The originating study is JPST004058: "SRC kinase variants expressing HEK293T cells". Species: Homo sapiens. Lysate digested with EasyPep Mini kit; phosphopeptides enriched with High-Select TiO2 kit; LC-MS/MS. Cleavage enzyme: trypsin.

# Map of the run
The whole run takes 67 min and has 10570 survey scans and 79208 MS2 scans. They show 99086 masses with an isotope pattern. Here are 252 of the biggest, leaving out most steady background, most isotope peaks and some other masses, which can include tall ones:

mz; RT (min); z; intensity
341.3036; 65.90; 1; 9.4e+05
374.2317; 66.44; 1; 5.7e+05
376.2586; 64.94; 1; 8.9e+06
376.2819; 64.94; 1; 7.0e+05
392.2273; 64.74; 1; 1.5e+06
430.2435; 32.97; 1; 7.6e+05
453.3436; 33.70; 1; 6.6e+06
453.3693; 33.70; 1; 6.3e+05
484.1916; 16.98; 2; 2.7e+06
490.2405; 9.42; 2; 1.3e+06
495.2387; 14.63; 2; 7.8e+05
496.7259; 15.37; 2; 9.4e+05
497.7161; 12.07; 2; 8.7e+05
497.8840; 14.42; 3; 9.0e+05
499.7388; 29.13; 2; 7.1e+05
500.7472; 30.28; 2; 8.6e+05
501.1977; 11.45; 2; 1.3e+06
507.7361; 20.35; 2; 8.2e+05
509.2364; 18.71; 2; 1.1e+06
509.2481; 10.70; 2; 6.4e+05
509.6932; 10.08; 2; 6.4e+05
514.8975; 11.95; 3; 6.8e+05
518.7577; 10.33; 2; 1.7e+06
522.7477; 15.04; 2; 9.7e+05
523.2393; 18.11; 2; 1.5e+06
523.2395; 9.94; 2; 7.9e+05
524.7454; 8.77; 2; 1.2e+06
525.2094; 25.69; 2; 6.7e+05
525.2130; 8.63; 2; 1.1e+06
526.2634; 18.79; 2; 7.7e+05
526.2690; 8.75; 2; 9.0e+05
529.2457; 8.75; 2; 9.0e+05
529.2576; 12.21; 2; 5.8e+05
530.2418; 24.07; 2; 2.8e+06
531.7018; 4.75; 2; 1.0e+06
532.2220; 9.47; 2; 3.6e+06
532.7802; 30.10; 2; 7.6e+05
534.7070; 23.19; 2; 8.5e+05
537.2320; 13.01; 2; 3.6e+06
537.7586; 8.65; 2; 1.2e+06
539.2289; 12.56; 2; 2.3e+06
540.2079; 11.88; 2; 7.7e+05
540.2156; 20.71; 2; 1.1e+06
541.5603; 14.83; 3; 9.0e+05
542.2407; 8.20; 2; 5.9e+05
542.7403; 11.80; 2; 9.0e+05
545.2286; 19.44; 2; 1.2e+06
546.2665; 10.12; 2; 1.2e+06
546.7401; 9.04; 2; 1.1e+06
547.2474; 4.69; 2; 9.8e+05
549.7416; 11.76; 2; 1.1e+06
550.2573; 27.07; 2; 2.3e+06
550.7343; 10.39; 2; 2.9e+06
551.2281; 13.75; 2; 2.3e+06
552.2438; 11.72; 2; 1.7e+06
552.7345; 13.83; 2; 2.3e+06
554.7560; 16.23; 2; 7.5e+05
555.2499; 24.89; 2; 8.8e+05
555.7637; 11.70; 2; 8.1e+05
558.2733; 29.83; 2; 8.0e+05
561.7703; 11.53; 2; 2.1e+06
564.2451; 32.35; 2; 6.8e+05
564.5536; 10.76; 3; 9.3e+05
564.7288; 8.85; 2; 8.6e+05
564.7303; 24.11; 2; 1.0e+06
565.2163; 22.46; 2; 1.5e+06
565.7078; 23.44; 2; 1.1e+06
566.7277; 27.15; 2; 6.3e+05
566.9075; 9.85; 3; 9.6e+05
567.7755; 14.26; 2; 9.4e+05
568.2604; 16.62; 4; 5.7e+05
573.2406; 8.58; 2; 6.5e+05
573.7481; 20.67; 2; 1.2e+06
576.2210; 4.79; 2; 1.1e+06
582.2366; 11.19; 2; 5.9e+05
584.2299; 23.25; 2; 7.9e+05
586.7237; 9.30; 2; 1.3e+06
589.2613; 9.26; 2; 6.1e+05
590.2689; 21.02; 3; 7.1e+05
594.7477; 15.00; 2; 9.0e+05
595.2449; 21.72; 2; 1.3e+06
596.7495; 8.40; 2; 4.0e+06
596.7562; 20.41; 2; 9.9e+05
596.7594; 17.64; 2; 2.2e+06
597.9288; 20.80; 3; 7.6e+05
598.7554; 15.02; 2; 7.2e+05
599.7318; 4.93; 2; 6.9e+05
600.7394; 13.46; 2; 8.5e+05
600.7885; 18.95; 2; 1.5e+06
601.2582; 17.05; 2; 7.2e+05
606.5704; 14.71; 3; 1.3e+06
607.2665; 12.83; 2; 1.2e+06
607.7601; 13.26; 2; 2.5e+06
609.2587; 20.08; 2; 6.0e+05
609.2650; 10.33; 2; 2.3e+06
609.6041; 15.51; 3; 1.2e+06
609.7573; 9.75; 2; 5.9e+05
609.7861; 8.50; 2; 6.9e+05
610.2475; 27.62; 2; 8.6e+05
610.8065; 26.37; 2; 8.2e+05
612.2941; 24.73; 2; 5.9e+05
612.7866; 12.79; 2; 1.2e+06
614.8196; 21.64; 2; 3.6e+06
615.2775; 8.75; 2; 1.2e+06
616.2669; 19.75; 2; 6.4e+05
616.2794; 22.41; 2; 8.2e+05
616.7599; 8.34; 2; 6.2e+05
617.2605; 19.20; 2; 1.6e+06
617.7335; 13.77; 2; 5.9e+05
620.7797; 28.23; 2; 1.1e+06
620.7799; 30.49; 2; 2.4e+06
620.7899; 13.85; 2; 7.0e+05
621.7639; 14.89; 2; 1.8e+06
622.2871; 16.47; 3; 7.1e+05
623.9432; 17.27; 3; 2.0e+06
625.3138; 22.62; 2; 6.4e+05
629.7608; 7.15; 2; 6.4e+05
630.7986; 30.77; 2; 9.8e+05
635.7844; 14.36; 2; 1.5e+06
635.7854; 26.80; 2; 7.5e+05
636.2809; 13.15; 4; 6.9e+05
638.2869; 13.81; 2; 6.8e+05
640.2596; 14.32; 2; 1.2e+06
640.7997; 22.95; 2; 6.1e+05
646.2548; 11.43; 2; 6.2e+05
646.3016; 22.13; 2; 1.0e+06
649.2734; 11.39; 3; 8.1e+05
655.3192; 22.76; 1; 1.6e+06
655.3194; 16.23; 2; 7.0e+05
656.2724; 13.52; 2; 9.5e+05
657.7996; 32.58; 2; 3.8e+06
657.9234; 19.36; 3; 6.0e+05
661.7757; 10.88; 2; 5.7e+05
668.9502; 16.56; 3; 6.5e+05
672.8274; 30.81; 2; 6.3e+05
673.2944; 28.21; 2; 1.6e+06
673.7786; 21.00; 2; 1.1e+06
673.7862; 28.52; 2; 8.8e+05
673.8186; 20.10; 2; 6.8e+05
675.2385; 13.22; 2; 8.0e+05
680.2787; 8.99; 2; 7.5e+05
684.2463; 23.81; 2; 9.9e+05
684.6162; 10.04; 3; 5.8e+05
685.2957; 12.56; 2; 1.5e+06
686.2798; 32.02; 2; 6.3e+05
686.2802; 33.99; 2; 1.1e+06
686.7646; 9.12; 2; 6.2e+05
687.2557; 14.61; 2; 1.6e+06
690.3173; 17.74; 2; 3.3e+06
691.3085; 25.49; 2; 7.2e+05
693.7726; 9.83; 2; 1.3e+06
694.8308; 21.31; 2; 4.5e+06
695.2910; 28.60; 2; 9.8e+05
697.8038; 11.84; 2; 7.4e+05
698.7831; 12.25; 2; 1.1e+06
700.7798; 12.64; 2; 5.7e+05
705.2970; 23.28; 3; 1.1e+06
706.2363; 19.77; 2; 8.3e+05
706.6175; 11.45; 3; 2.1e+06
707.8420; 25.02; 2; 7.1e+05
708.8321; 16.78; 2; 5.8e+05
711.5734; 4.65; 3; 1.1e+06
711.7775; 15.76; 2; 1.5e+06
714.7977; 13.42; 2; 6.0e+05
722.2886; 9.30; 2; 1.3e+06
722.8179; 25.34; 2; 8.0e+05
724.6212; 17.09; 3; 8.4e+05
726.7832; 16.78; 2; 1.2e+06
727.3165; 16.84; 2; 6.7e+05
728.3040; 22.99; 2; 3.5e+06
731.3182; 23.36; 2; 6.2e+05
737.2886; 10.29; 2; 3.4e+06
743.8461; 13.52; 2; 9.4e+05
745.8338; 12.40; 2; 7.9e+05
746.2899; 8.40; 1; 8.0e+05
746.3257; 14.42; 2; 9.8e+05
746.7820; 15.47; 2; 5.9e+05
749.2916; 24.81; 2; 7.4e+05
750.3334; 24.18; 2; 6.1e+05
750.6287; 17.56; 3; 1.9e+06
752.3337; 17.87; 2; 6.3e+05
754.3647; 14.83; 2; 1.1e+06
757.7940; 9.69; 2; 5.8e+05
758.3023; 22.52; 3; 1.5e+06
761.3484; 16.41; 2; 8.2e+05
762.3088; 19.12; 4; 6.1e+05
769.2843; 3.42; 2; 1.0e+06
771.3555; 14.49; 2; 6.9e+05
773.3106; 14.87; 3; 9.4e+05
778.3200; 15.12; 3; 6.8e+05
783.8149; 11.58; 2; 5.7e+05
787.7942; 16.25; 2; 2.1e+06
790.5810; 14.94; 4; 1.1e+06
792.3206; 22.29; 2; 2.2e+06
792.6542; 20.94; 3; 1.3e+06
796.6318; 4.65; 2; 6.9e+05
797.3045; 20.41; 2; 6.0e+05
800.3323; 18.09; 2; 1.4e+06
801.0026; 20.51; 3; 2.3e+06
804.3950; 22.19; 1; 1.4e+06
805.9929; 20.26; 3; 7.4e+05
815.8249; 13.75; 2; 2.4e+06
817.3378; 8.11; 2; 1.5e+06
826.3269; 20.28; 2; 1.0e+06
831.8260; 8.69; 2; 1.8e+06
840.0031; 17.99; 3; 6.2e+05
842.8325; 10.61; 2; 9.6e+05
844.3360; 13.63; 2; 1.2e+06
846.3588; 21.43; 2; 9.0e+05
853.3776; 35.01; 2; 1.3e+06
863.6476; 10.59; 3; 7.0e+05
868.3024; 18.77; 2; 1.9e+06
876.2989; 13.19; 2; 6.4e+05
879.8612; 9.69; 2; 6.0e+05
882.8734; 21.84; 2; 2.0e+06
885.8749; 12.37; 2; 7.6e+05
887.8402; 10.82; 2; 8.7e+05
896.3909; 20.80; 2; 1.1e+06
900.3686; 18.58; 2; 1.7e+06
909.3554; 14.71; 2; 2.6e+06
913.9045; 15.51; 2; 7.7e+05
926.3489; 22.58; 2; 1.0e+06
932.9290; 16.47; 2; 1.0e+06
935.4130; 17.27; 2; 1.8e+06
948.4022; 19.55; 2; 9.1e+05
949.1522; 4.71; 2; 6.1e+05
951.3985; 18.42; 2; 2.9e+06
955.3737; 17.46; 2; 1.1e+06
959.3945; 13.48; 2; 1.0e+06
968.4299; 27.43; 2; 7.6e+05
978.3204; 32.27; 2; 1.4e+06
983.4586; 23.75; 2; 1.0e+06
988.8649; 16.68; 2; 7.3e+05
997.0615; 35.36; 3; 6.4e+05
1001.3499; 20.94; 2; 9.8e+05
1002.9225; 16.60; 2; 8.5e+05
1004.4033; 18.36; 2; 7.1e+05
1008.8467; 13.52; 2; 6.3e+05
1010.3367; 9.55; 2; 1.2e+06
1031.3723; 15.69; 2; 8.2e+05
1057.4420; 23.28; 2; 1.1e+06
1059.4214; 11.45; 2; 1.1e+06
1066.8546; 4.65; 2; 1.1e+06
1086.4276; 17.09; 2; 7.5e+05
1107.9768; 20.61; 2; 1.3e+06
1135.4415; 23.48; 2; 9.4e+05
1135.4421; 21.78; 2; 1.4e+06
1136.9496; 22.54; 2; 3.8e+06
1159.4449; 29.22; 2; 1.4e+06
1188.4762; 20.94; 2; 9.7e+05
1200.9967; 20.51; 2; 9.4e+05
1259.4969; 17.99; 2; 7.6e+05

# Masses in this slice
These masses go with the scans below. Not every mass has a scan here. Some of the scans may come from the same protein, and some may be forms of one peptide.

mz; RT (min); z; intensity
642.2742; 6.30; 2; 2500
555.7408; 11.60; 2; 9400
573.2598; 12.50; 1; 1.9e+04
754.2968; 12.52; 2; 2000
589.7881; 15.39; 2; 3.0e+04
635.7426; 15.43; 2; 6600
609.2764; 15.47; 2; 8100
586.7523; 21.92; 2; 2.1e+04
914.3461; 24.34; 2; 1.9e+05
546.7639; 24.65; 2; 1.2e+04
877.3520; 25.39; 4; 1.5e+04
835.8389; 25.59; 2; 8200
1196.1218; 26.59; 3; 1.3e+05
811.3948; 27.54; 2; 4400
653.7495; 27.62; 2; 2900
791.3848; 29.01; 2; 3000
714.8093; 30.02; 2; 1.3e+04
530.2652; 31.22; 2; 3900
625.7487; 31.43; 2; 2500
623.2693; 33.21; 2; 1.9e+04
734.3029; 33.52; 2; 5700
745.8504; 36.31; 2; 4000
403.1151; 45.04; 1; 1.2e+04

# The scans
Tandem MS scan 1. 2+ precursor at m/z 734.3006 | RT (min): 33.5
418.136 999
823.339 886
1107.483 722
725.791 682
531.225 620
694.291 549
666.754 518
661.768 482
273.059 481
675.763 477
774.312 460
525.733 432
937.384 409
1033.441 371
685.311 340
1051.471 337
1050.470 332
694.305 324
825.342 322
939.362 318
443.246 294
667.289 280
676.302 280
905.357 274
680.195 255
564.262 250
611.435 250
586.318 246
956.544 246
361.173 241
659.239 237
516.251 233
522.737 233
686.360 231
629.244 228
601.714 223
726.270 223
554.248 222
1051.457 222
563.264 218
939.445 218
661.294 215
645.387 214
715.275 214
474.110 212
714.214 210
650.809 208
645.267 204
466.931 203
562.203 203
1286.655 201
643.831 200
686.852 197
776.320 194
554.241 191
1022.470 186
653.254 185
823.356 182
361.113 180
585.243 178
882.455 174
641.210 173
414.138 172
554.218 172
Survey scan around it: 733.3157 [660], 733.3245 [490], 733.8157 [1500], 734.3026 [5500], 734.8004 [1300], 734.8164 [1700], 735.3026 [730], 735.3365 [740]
Top hit: YRNEMENLGY[+79.9663]V
P(correct): 0.99
Protein: Zinc finger matrin-type protein 3 (ZMAT3, Q9HA38)
Interpreted peaks:
- y3, 418.14
- b6, 823.34
- b9, 1107.48
- precursor-NH3++, 725.79
- y4, 531.23
- b10-H2O++, 666.75
- b10++, 675.76
- y6, 774.31
- b8++, 525.73
- b7, 937.38
- b8-NH3, 1033.44
- precursor-H3PO4++, 685.31
- b8 M+1, 1051.47
- b8, 1050.47
- b5, 694.31
- y7, 905.36
- b9++, 554.25
- b4, 563.26
- y5, 645.27
- a8, 1022.47
- y2, 361.11

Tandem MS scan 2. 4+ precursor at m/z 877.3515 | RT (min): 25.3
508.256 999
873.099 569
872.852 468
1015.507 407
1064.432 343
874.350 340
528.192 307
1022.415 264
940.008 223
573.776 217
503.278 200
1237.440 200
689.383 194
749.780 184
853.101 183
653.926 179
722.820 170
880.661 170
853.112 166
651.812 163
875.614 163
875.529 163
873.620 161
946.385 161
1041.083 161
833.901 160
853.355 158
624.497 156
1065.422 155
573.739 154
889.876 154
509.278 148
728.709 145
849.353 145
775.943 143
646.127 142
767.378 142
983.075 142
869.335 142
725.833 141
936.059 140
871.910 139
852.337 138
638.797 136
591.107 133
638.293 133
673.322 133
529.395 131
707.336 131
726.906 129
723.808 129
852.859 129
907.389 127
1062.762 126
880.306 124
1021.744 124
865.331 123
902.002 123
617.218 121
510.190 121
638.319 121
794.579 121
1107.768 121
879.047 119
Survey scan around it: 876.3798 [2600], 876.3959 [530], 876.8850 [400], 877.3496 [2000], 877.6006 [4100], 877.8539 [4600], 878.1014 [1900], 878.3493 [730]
Top hit: EGEETEGS[+79.9663]EEDDKENDKTEEMPNDSVLENK
P(correct): 0.30
Other possibilities: EGEET[+79.9663]EGSEEDDKENDKTEEMPNDSVLENK - 0.15; EGEETEGSEEDDKENDKT[+79.9663]EEMPNDSVLENK - 0.10
Protein: Nuclear autoantigenic sperm protein (NASP, P49321), if the peptide is right
Interpreted peaks (first sequence):
- y9++, 508.26
- precursor-NH3++++, 873.10
- precursor-H2O++++, 872.85
- y9, 1015.51
- y27+++, 1064.43
- b5-H2O, 528.19
- b24+++, 940.01
- y10++, 573.78
- y4, 503.28
- b21-H2O++, 1237.44
- y6, 689.38
- precursor-H3PO4++++ M+1, 853.11
- y11++ M+1, 638.80
- y11++, 638.29
- y18+++, 707.34
- precursor-H3PO4++++, 852.86

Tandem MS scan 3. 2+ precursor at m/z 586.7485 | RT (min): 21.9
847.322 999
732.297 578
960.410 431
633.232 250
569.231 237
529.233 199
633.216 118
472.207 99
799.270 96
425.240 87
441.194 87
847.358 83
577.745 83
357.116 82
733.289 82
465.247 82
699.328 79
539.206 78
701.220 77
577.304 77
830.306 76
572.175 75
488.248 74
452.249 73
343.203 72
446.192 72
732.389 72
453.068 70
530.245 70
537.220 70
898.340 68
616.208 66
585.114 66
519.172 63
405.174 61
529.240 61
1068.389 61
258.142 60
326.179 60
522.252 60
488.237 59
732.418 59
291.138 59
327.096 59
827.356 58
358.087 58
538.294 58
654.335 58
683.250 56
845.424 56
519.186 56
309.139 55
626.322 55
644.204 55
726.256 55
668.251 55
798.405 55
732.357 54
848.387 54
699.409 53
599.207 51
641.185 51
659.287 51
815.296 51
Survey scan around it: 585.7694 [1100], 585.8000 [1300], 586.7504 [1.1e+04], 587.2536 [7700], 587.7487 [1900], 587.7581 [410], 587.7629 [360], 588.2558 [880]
Top hit: DPIDVNY[+79.9663]EK
P(correct): 0.99
Protein: Poly [ADP-ribose] polymerase 1 (PARP1, P09874)
Interpreted peaks:
- y6, 847.32
- y5, 732.30
- y7, 960.41
- y4, 633.23
- y8++, 529.23
- PIDV internal, 425.24
- b4, 441.19
- precursor-H2O++, 577.75
- y6-NH3, 830.31
- DVNY[+79.9663] internal, 572.18
- y4-NH3, 616.21
- y2-H2O, 258.14
- b5-H2O, 522.25
- y3, 519.19

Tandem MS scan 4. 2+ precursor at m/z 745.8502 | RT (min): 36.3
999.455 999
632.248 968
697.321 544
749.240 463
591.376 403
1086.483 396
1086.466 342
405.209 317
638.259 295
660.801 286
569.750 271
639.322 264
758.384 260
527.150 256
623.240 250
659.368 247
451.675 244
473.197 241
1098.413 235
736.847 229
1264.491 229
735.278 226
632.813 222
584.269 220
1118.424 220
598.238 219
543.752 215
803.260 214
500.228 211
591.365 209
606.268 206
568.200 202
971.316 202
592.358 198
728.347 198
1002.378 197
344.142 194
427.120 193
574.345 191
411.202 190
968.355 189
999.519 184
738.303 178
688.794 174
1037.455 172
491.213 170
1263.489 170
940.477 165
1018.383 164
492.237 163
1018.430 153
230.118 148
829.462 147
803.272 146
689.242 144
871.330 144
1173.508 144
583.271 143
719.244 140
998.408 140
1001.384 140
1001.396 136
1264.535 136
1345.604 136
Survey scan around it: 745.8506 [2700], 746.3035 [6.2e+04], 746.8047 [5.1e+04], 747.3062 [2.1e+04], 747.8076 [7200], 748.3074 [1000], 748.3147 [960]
Top hit: LGFSSPY[+79.9663]EGVLNK
P(correct): 0.99
Protein: Unconventional myosin-IXb (MYO9B, Q13459)
Interpreted peaks:
- y8, 999.46
- y9, 1086.48
- b4, 405.21
- y11++, 660.80
- PY[+79.9663]EG internal, 527.15
- y6, 659.37
- precursor-H2O++, 736.85
- y9++, 543.75
- y8++, 500.23
- y8-H2O++, 491.21
- b9, 1018.38
- b5, 492.24
- y10, 1173.51

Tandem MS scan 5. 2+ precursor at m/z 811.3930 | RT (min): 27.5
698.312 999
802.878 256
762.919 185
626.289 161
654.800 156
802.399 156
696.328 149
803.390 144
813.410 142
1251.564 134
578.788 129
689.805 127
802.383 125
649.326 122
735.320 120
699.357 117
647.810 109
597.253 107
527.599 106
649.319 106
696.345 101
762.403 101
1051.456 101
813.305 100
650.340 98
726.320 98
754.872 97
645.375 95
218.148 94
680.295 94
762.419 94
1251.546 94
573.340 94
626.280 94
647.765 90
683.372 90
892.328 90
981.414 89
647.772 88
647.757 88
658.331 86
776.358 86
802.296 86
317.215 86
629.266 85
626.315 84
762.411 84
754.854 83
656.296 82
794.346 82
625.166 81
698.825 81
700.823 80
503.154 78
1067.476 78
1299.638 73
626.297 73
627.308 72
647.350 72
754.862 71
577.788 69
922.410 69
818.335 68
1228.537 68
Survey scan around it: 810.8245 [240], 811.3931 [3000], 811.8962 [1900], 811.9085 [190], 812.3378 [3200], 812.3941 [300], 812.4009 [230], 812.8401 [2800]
Top hit: LLSGPSQES[+79.9663]PQTLGK
P(correct): 0.95
Protein: DNA-binding protein REPIN1 (REPIN1, Q9BWE0)
Interpreted peaks:
- y13++, 698.31
- precursor-NH3++, 802.88
- y11++, 626.29
- y12++, 654.80
- y11, 1251.56
- y13-NH3++, 689.81
- precursor-H2O++, 802.38
- y13-H3PO4++, 649.33
- b7, 683.37
- y3, 317.22
- precursor-H3PO4++, 762.41
- y14++, 754.85
- y9, 1067.48

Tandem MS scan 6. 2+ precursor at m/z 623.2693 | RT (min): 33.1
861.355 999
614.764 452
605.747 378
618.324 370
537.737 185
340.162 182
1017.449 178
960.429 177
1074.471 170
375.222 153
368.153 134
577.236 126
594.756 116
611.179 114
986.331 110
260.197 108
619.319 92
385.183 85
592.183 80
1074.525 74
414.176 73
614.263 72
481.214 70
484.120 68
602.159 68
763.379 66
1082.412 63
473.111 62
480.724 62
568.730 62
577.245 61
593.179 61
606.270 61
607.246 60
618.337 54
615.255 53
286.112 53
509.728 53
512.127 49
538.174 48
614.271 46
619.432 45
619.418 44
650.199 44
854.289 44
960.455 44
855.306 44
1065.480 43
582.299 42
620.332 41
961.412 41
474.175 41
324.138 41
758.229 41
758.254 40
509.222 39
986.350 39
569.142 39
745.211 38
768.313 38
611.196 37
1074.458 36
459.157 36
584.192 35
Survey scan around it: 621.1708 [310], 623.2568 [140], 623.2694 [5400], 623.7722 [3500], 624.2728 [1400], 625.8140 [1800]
Top hit: GNGGVY[+79.9663]GWDLK
P(correct): 0.99
Protein: Dolichol-phosphate mannosyltransferase subunit 1 (DPM1, O60762)
Interpreted peaks:
- y6, 861.36
- precursor-NH3++, 614.76
- y5, 618.32
- y9++, 537.74
- y8, 1017.45
- y7, 960.43
- y9, 1074.47
- y3, 375.22
- b5-NH3, 368.15
- y10++, 594.76
- b6-NH3, 611.18
- b9, 986.33
- y2, 260.20
- b5, 385.18
- precursor-H2O++, 614.26
- b10-NH3, 1082.41
- y7++, 480.72
- b4, 286.11
- b8-NH3, 854.29
- y8++, 509.22

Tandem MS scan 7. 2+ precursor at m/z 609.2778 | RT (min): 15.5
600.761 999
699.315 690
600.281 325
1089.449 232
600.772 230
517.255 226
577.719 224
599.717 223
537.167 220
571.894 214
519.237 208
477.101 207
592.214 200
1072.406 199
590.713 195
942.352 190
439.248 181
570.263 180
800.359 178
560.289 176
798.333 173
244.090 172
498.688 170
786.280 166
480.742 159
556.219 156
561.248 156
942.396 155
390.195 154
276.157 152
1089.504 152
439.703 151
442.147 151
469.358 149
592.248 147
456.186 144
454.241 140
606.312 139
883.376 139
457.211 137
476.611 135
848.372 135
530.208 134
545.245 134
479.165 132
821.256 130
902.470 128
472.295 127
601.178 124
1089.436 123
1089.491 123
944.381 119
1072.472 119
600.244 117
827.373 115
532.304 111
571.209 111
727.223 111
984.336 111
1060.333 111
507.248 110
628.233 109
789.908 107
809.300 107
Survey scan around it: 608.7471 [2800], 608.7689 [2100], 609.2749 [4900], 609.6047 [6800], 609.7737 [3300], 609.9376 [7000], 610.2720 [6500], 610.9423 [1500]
Top hit: KDY[+79.9663]IVENEK
P(correct): 0.98
Protein: Lysine-specific demethylase 5B (KDM5B, Q9UGL1)
Interpreted peaks:
- precursor-NH3++, 600.76
- b5, 699.32
- precursor-H2O++, 600.28
- y8, 1089.45
- y4, 519.24
- y8-NH3, 1072.41
- precursor-H3PO4++, 560.29
- b7, 942.40
- y3, 390.20
- y2, 276.16
- Y[+79.9663]IV internal, 456.19
- b4, 600.24

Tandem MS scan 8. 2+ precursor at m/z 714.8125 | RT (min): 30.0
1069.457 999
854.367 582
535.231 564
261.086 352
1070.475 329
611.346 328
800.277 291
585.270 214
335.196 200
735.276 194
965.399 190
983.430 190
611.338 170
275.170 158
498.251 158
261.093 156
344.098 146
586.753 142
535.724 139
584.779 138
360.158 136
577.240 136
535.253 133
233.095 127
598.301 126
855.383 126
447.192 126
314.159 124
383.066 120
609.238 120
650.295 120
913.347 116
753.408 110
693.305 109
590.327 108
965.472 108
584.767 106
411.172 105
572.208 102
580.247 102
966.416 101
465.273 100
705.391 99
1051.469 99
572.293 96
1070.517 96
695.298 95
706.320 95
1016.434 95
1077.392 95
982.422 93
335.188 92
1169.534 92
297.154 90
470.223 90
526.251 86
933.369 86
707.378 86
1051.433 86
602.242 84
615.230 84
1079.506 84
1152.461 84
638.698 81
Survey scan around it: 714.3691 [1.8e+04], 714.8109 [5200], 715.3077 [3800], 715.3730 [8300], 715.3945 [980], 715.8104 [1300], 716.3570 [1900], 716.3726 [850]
Top hit: EMVSQY[+79.9663]LYTSK
P(correct): 0.99
Protein: Protein diaphanous homolog 1 (DIAPH1, O60610)
Interpreted peaks:
- y8, 1069.46
- y6, 854.37
- y8++, 535.23
- b6-H2O, 800.28
- y3, 335.20
- y7-NH3, 965.40
- y5, 611.34
- y4, 498.25
- b2, 261.09
- b3, 360.16
- a2, 233.10
- b4, 447.19
- y10++, 650.30
- b7-H2O, 913.35
- y9++, 584.77
- SQY[+79.9663]L internal, 572.21
- b8-NH3, 1077.39
- y7, 982.42
- y8-H2O, 1051.43

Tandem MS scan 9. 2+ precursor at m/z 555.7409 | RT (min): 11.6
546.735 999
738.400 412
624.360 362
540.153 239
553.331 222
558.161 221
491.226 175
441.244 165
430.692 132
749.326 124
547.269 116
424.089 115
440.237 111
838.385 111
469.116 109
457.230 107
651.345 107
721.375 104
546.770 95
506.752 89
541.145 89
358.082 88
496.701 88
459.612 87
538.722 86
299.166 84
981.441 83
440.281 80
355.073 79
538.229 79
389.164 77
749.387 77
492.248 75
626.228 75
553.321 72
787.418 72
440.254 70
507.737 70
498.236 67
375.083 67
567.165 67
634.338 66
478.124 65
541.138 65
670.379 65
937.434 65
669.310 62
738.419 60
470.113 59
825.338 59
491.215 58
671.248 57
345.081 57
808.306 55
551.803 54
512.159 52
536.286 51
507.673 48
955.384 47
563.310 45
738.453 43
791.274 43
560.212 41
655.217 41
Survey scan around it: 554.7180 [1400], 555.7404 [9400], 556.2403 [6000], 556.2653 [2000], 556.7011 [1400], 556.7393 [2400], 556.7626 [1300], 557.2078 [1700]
Top hit: EY[+79.9663]NALHQR
P(correct): 0.99
Protein: C-Jun-amino-terminal kinase-interacting protein 4 (SPAG9, O60271) (or a close relative)
Interpreted peaks:
- precursor-H2O++, 546.74
- y6, 738.40
- y5, 624.36
- b4-H2O, 540.15
- b4, 558.16
- y3, 440.24
- b3-H2O, 469.12
- y6-NH3, 721.38
- precursor-H3PO4++, 506.75
- Y[+79.9663]N internal, 358.08
- y7, 981.44
- b2-H2O, 355.07
- y4, 553.32
- b4-NH3, 541.14
- y7++, 491.22
- b5, 671.25
- a2, 345.08
- b6, 808.31
- b6-NH3, 791.27

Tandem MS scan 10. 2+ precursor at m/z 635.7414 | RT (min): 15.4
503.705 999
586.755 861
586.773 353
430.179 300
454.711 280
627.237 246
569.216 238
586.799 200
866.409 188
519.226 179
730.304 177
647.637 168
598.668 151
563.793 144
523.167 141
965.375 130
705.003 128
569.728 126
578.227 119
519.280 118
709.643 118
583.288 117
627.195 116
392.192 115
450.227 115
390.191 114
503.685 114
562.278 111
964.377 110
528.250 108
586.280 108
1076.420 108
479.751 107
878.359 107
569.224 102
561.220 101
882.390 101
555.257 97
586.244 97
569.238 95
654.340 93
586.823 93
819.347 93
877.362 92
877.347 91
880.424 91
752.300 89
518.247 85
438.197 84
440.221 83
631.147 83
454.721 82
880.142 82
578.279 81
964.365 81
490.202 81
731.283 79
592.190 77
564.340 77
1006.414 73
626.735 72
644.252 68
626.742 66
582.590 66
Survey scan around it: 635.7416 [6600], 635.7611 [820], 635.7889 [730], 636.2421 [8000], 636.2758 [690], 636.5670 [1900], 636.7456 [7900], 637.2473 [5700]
Top hit: S[+79.9663]PLEHSS[+79.9663]PEK
P(correct): 0.65
Other possibilities: S[+79.9663]PLEHS[+79.9663]SPEK - 0.25
Protein: Unconventional myosin-IXb (MYO9B, Q13459)
Interpreted peaks (first sequence):
- precursor-H3PO4++, 586.76
- y5, 627.24
- y8-H3PO4++, 454.72
- b6, 731.28
- y8, 1006.41
- precursor-H2O++, 626.74
- b5, 644.25

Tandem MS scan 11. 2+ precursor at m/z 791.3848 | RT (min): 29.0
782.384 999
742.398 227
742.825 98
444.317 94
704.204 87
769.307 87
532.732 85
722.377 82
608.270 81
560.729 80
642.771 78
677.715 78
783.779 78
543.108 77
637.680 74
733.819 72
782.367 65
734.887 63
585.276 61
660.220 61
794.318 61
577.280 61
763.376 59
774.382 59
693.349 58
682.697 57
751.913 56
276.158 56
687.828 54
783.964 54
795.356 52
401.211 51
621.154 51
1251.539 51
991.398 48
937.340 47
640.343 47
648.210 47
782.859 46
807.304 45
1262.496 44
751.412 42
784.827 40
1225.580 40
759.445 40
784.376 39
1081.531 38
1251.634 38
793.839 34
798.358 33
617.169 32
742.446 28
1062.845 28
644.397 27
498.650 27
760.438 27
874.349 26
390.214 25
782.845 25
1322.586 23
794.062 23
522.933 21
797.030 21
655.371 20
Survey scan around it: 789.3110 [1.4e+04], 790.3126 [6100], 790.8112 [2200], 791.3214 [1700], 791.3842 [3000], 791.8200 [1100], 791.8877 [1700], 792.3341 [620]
Top hit: ESQRS[+79.9663]GNVAELALK
P(correct): 0.75
Other possibilities: ES[+79.9663]QRSGNVAELALK - 0.10
Protein: Nuclear autoantigenic sperm protein (NASP, P49321)
Interpreted peaks (first sequence):
- precursor-H2O++, 782.38
- precursor-H3PO4++, 742.40
- y4, 444.32
- b10-H2O++, 560.73
- b11-H3PO4++, 577.28
- b11, 1251.54
- b9-H2O, 991.40
- precursor-NH3++, 782.86
- y10, 1081.53
- y6, 644.40
- b12, 1322.59

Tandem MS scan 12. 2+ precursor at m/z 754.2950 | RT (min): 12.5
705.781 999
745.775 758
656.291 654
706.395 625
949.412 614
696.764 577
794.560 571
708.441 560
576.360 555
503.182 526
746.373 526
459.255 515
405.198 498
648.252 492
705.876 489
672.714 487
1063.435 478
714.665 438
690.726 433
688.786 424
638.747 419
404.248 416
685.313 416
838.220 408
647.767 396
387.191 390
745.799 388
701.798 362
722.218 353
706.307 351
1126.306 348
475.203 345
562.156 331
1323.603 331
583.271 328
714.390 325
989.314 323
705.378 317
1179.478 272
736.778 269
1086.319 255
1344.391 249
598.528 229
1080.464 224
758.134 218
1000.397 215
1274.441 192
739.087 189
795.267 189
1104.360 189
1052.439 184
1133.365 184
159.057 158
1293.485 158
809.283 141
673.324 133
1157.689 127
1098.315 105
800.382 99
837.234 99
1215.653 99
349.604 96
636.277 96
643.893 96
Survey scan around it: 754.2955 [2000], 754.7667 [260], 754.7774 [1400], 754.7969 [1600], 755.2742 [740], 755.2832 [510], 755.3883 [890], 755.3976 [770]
Top hit: DVDDDY[+79.9663]ETAEKK
P(correct): 0.90
Protein: AT-rich interactive domain-containing protein 4A (ARID4A, P29374)
Interpreted peaks:
- precursor-NH3++, 745.78
- y8, 1063.44
- y3, 404.25
- y6, 705.38
- b9-H2O, 1086.32
- b9, 1104.36
- y10, 1293.49

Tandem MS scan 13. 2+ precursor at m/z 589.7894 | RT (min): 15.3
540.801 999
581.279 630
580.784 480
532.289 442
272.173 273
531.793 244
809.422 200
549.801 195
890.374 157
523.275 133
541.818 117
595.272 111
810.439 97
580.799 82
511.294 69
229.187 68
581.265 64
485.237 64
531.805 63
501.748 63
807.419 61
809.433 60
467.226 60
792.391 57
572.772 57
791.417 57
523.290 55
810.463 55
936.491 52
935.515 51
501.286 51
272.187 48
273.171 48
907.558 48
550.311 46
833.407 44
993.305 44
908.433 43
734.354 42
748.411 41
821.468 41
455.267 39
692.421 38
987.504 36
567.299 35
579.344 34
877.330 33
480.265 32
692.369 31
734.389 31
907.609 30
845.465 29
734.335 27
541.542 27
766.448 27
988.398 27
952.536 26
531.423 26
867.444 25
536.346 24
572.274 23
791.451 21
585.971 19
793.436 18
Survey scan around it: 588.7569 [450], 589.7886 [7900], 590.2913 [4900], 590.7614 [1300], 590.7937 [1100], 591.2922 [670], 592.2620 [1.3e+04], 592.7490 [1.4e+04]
Top hit: QNEIVRS[+79.9663]PR
P(correct): 0.99
Protein: Oxysterol-binding protein-related protein 6 (OSBPL6, Q9BZF3)
Interpreted peaks:
- precursor-H3PO4++, 540.80
- precursor-NH3++, 581.28
- precursor-H2O++, 580.78
- y2, 272.17
- b7-H3PO4, 809.42
- b7-NH3, 890.37
- y4, 595.27
- b4, 485.24
- y6, 807.42
- b4-H2O, 467.23
- y8-H3PO4, 952.54

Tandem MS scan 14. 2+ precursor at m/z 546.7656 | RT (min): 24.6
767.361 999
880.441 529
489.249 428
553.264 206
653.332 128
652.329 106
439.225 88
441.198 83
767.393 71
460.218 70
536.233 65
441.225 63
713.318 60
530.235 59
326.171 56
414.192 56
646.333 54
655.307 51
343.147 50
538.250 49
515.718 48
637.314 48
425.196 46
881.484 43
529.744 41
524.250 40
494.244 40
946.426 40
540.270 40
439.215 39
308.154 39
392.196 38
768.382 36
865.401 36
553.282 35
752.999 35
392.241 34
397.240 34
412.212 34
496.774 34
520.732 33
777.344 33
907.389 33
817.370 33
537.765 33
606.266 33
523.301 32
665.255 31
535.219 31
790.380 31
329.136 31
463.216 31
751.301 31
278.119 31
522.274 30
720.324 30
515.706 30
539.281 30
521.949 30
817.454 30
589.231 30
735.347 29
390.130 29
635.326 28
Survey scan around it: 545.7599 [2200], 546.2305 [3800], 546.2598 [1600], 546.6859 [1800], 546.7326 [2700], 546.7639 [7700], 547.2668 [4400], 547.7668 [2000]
Against scan 3, the neutral mass is about 79.97 Da lighter. Shared peaks include that scan's b4. Shifted by that mass: that scan's y3 to 439.22, y4 to 553.26, y5 to 652.33, y6 to 767.36, y7 to 880.44.
Top hit: DPIDVNYEK
P(correct): 0.99
Protein: Poly [ADP-ribose] polymerase 1 (PARP1, P09874)
Interpreted peaks:
- y6, 767.36
- y7, 880.44
- y8++, 489.25
- y4, 553.26
- y5, 652.33
- b4, 441.20
- y4-NH3, 536.23
- b3, 326.17
- precursor-NH3++, 538.25
- b8, 946.43
- b5, 540.27
- y3, 439.22
- b7, 817.37
- precursor-H2O++, 537.77
- PIDVN internal, 539.28

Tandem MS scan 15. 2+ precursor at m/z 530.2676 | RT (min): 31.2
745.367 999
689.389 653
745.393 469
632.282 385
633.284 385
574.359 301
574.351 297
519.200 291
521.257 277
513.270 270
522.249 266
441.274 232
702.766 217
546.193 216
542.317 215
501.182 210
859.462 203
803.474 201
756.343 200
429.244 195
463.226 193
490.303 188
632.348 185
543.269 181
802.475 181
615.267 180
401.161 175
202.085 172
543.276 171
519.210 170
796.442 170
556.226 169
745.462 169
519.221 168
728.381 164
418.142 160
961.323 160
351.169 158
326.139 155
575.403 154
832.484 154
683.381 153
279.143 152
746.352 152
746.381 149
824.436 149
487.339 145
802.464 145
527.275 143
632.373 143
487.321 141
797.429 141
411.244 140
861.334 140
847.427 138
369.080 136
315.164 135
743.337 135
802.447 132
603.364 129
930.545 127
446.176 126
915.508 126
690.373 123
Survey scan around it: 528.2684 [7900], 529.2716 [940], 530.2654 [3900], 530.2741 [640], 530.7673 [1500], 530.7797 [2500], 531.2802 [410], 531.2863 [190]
Top hit: NSIILTY[+79.9663]R
P(correct): 0.99
Protein: Cleavage and polyadenylation specificity factor subunit 2 (CPSF2, Q9P2I0)
Interpreted peaks:
- y5, 745.37
- y4, 632.28
- y3, 519.20
- precursor-H2O++, 521.26
- y3-H2O, 501.18
- b2, 202.09
- y2, 418.14
- b3, 315.16

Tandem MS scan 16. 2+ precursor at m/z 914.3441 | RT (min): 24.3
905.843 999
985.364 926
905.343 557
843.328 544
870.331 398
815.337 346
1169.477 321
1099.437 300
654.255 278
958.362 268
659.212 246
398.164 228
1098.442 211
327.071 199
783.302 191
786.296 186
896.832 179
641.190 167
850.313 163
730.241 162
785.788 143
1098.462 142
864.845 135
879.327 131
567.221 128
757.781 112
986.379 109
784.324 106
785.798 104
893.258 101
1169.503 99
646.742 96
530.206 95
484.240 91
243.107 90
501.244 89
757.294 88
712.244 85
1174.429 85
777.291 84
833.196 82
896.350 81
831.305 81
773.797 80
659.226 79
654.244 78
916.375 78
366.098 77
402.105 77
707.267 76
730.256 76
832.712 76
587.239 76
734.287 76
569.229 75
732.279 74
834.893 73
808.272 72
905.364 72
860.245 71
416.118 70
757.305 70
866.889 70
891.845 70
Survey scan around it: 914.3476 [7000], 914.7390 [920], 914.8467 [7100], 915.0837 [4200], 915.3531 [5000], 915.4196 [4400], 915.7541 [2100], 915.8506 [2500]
Top hit: AGEGTY[+79.9663]ALDSESC[+57.0215]MEK
P(correct): 0.99
Protein: Pescadillo homolog (PES1, O00541)
Interpreted peaks:
- precursor-NH3++, 905.84
- y8, 985.36
- precursor-H2O++, 905.34
- b8, 843.33
- y7, 870.33
- a8, 815.34
- y10, 1169.48
- y5, 654.26
- b9, 958.36
- b6, 659.21
- b5-H2O, 398.16
- y9, 1098.44
- y6, 783.30
- y13++ M+1, 786.30
- b6-H2O, 641.19
- y14++, 850.31
- b7, 730.24
- y4, 567.22
- y13++, 785.80
- y12++, 757.29
- b7-H2O, 712.24
- b11, 1174.43
- y13-NH3++, 777.29
- GTY[+79.9663] internal, 402.11

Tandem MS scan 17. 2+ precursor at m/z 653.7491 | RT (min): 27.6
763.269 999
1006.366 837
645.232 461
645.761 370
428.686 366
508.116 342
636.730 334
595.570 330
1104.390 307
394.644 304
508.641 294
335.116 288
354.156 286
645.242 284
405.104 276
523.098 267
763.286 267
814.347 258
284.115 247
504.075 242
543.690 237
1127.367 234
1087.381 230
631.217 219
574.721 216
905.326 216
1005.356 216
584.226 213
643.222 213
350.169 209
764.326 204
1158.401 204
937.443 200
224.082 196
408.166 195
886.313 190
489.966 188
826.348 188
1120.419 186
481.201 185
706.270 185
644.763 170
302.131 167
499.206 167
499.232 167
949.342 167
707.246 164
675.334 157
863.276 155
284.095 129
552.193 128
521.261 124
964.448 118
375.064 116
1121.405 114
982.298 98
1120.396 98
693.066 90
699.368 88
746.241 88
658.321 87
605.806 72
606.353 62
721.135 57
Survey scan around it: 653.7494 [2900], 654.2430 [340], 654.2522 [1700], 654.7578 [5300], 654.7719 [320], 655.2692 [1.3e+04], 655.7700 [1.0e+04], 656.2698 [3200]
Top hit: WNGWGY[+79.9663]NDSK
P(correct): 0.85
Protein: Alkyldihydroxyacetonephosphate synthase, peroxisomal (AGPS, O00116)
Interpreted peaks:
- y6, 763.27
- y8, 1006.37
- precursor-NH3++, 645.23
- b5-NH3, 584.23
- y9, 1120.42
- y7, 949.34
- y9-NH3++, 552.19
- y6-NH3, 746.24

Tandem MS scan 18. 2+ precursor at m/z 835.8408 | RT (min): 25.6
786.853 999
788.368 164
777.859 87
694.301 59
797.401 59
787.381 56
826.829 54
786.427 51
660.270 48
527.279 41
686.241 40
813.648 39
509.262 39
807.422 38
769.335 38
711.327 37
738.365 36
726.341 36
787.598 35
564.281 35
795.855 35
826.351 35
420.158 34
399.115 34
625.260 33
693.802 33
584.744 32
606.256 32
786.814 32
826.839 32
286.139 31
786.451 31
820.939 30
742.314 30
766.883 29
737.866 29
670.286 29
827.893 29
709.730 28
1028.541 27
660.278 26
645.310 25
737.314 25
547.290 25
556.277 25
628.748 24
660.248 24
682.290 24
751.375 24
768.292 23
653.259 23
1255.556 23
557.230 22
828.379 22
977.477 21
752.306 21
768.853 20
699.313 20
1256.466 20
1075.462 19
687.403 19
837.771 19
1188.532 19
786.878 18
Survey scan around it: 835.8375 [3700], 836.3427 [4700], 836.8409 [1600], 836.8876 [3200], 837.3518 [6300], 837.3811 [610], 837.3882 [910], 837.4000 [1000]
Top hit: VSIS[+79.9663]EGDDKIEY[+79.9663]R
P(correct): 0.95
Protein: rRNA 2'-O-methyltransferase fibrillarin (FBL, P22087)
Interpreted peaks:
- precursor-H3PO4++, 786.85
- y5, 788.37
- precursor-H2O++, 826.83
- y10++, 686.24
- a6, 625.26
- y11-H3PO4++, 693.80
- y4, 660.28
- y12-H3PO4++, 737.31
- b7, 768.29
- b6, 653.26
- y8, 1075.46

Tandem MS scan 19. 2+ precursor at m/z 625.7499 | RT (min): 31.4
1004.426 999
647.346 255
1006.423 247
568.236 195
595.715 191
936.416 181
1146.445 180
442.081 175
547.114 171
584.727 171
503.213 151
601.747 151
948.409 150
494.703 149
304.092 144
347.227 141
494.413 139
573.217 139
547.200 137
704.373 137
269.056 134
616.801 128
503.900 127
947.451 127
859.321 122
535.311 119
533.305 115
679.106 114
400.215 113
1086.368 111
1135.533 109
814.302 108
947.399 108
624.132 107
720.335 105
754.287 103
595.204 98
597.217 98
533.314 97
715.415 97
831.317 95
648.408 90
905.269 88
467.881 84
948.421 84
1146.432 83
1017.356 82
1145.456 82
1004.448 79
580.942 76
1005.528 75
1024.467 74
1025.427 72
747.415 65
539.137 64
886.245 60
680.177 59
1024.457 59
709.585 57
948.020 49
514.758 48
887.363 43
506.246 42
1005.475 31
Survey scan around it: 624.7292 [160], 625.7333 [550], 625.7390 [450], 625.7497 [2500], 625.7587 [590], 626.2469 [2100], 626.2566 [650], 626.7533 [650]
Top hit: DMGY[+79.9663]GNWISK
P(correct): 0.99
Protein: Double-stranded RNA-specific adenosine deaminase (ADAR, P55265)
Interpreted peaks:
- y8, 1004.43
- y5, 647.35
- y9++, 568.24
- b3, 304.09
- y3, 347.23
- y6, 704.37
- y4, 533.31
- b9-H2O, 1086.37
- y7, 947.40
- b8, 1017.36
- b7-H2O, 886.25

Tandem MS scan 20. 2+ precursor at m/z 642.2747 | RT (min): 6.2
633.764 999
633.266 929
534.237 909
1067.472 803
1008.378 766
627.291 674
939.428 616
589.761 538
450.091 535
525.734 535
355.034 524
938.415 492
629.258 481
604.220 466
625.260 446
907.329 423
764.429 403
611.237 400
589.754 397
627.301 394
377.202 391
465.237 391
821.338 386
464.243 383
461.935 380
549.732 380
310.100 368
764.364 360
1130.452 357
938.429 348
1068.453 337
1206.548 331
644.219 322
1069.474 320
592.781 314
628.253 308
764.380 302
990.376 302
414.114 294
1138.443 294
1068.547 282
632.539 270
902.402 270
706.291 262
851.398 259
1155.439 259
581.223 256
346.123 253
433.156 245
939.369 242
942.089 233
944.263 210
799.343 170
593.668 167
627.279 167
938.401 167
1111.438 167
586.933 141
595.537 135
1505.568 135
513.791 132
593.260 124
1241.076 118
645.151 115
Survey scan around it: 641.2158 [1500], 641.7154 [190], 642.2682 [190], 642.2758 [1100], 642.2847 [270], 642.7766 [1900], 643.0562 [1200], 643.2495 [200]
Top hit: SEESSHYSTEK
P(correct): 0.99
Protein: Double-stranded RNA-specific adenosine deaminase (ADAR, P55265)
Interpreted peaks:
- precursor-NH3++, 633.76
- precursor-H2O++, 633.27
- y9++, 534.24
- y9, 1067.47
- b9, 1008.38
- y8, 938.42
- b8, 907.33
- y10-H2O++, 589.75
- y5, 627.30
- y3, 377.20
- y4, 464.24
- y6, 764.36
- b9-H2O, 990.38
- y7, 851.40
- b3, 346.12
- b4, 433.16

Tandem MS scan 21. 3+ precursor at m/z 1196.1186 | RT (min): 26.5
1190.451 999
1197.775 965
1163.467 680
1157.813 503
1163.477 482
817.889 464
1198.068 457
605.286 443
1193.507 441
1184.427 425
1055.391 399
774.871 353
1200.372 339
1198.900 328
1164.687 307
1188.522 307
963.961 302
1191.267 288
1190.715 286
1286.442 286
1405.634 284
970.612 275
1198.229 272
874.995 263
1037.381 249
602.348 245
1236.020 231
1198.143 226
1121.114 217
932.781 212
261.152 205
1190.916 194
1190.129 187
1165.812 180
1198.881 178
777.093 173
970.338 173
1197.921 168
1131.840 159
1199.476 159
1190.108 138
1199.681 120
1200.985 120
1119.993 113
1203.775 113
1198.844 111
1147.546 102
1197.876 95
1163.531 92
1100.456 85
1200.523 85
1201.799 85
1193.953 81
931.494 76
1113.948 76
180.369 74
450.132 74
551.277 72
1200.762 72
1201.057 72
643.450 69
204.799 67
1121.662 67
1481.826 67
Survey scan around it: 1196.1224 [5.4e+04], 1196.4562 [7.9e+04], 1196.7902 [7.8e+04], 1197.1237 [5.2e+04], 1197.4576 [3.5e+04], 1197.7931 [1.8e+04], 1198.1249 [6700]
Top hit: EGEET[+79.9663]EGSEEDDKENDKT[+79.9663]EEMPNDSVLENK
P(correct): 0.25
Other possibilities: EGEET[+79.9663]EGS[+79.9663]EEDDKENDKTEEMPNDSVLENK - 0.20; EGEETEGS[+79.9663]EEDDKENDKT[+79.9663]EEMPNDSVLENK - 0.05
Protein: Nuclear autoantigenic sperm protein (NASP, P49321), if the peptide is right
Interpreted peaks (first sequence):
- precursor-NH3+++, 1190.45
- precursor-H3PO4+++, 1163.47
- b21++, 1286.44
- y5, 602.35
- y2, 261.15
- precursor-H2O+++, 1190.11
- y18++, 1100.46

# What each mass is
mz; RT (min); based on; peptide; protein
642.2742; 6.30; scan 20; SEESSHYSTEK; ADAR
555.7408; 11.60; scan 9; EY[+79.9663]NALHQR; SPAG9 (or a close relative)
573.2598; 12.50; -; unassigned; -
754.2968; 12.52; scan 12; DVDDDY[+79.9663]ETAEKK; ARID4A
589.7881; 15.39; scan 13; QNEIVRS[+79.9663]PR; OSBPL6
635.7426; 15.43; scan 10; S[+79.9663]PLEHSS[+79.9663]PEK (site uncertain); MYO9B
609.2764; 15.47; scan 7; KDY[+79.9663]IVENEK; KDM5B
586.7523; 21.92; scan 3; DPIDVNY[+79.9663]EK; PARP1
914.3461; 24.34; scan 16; AGEGTY[+79.9663]ALDSESC[+57.0215]MEK; PES1
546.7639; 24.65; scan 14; DPIDVNYEK; PARP1
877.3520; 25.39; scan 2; EGEETEGS[+79.9663]EEDDKENDKTEEMPNDSVLENK (only a guess); NASP, if the peptide is right
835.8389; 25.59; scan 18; VSIS[+79.9663]EGDDKIEY[+79.9663]R; FBL
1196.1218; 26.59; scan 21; EGEET[+79.9663]EGSEEDDKENDKT[+79.9663]EEMPNDSVLENK (only a guess); NASP, if the peptide is right
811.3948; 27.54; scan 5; LLSGPSQES[+79.9663]PQTLGK; REPIN1
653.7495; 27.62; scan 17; WNGWGY[+79.9663]NDSK; AGPS
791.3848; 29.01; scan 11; ESQRS[+79.9663]GNVAELALK (site uncertain); NASP
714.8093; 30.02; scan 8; EMVSQY[+79.9663]LYTSK; DIAPH1
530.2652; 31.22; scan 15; NSIILTY[+79.9663]R; CPSF2
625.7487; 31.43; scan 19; DMGY[+79.9663]GNWISK; ADAR
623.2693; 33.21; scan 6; GNGGVY[+79.9663]GWDLK; DPM1
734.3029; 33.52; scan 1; YRNEMENLGY[+79.9663]V; ZMAT3
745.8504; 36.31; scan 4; LGFSSPY[+79.9663]EGVLNK; MYO9B
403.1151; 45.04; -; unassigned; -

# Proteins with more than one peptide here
- Scans 4 and 10: 2 peptides of Unconventional myosin-IXb (MYO9B, Q13459). These scans cover residues 1109-1118 and 1922-1934 of its 2157 residues.
- Scans 19 and 20: 2 peptides of Double-stranded RNA-specific adenosine deaminase (ADAR, P55265). These scans cover residues 581-591 and 1205-1214 of its 1226 residues.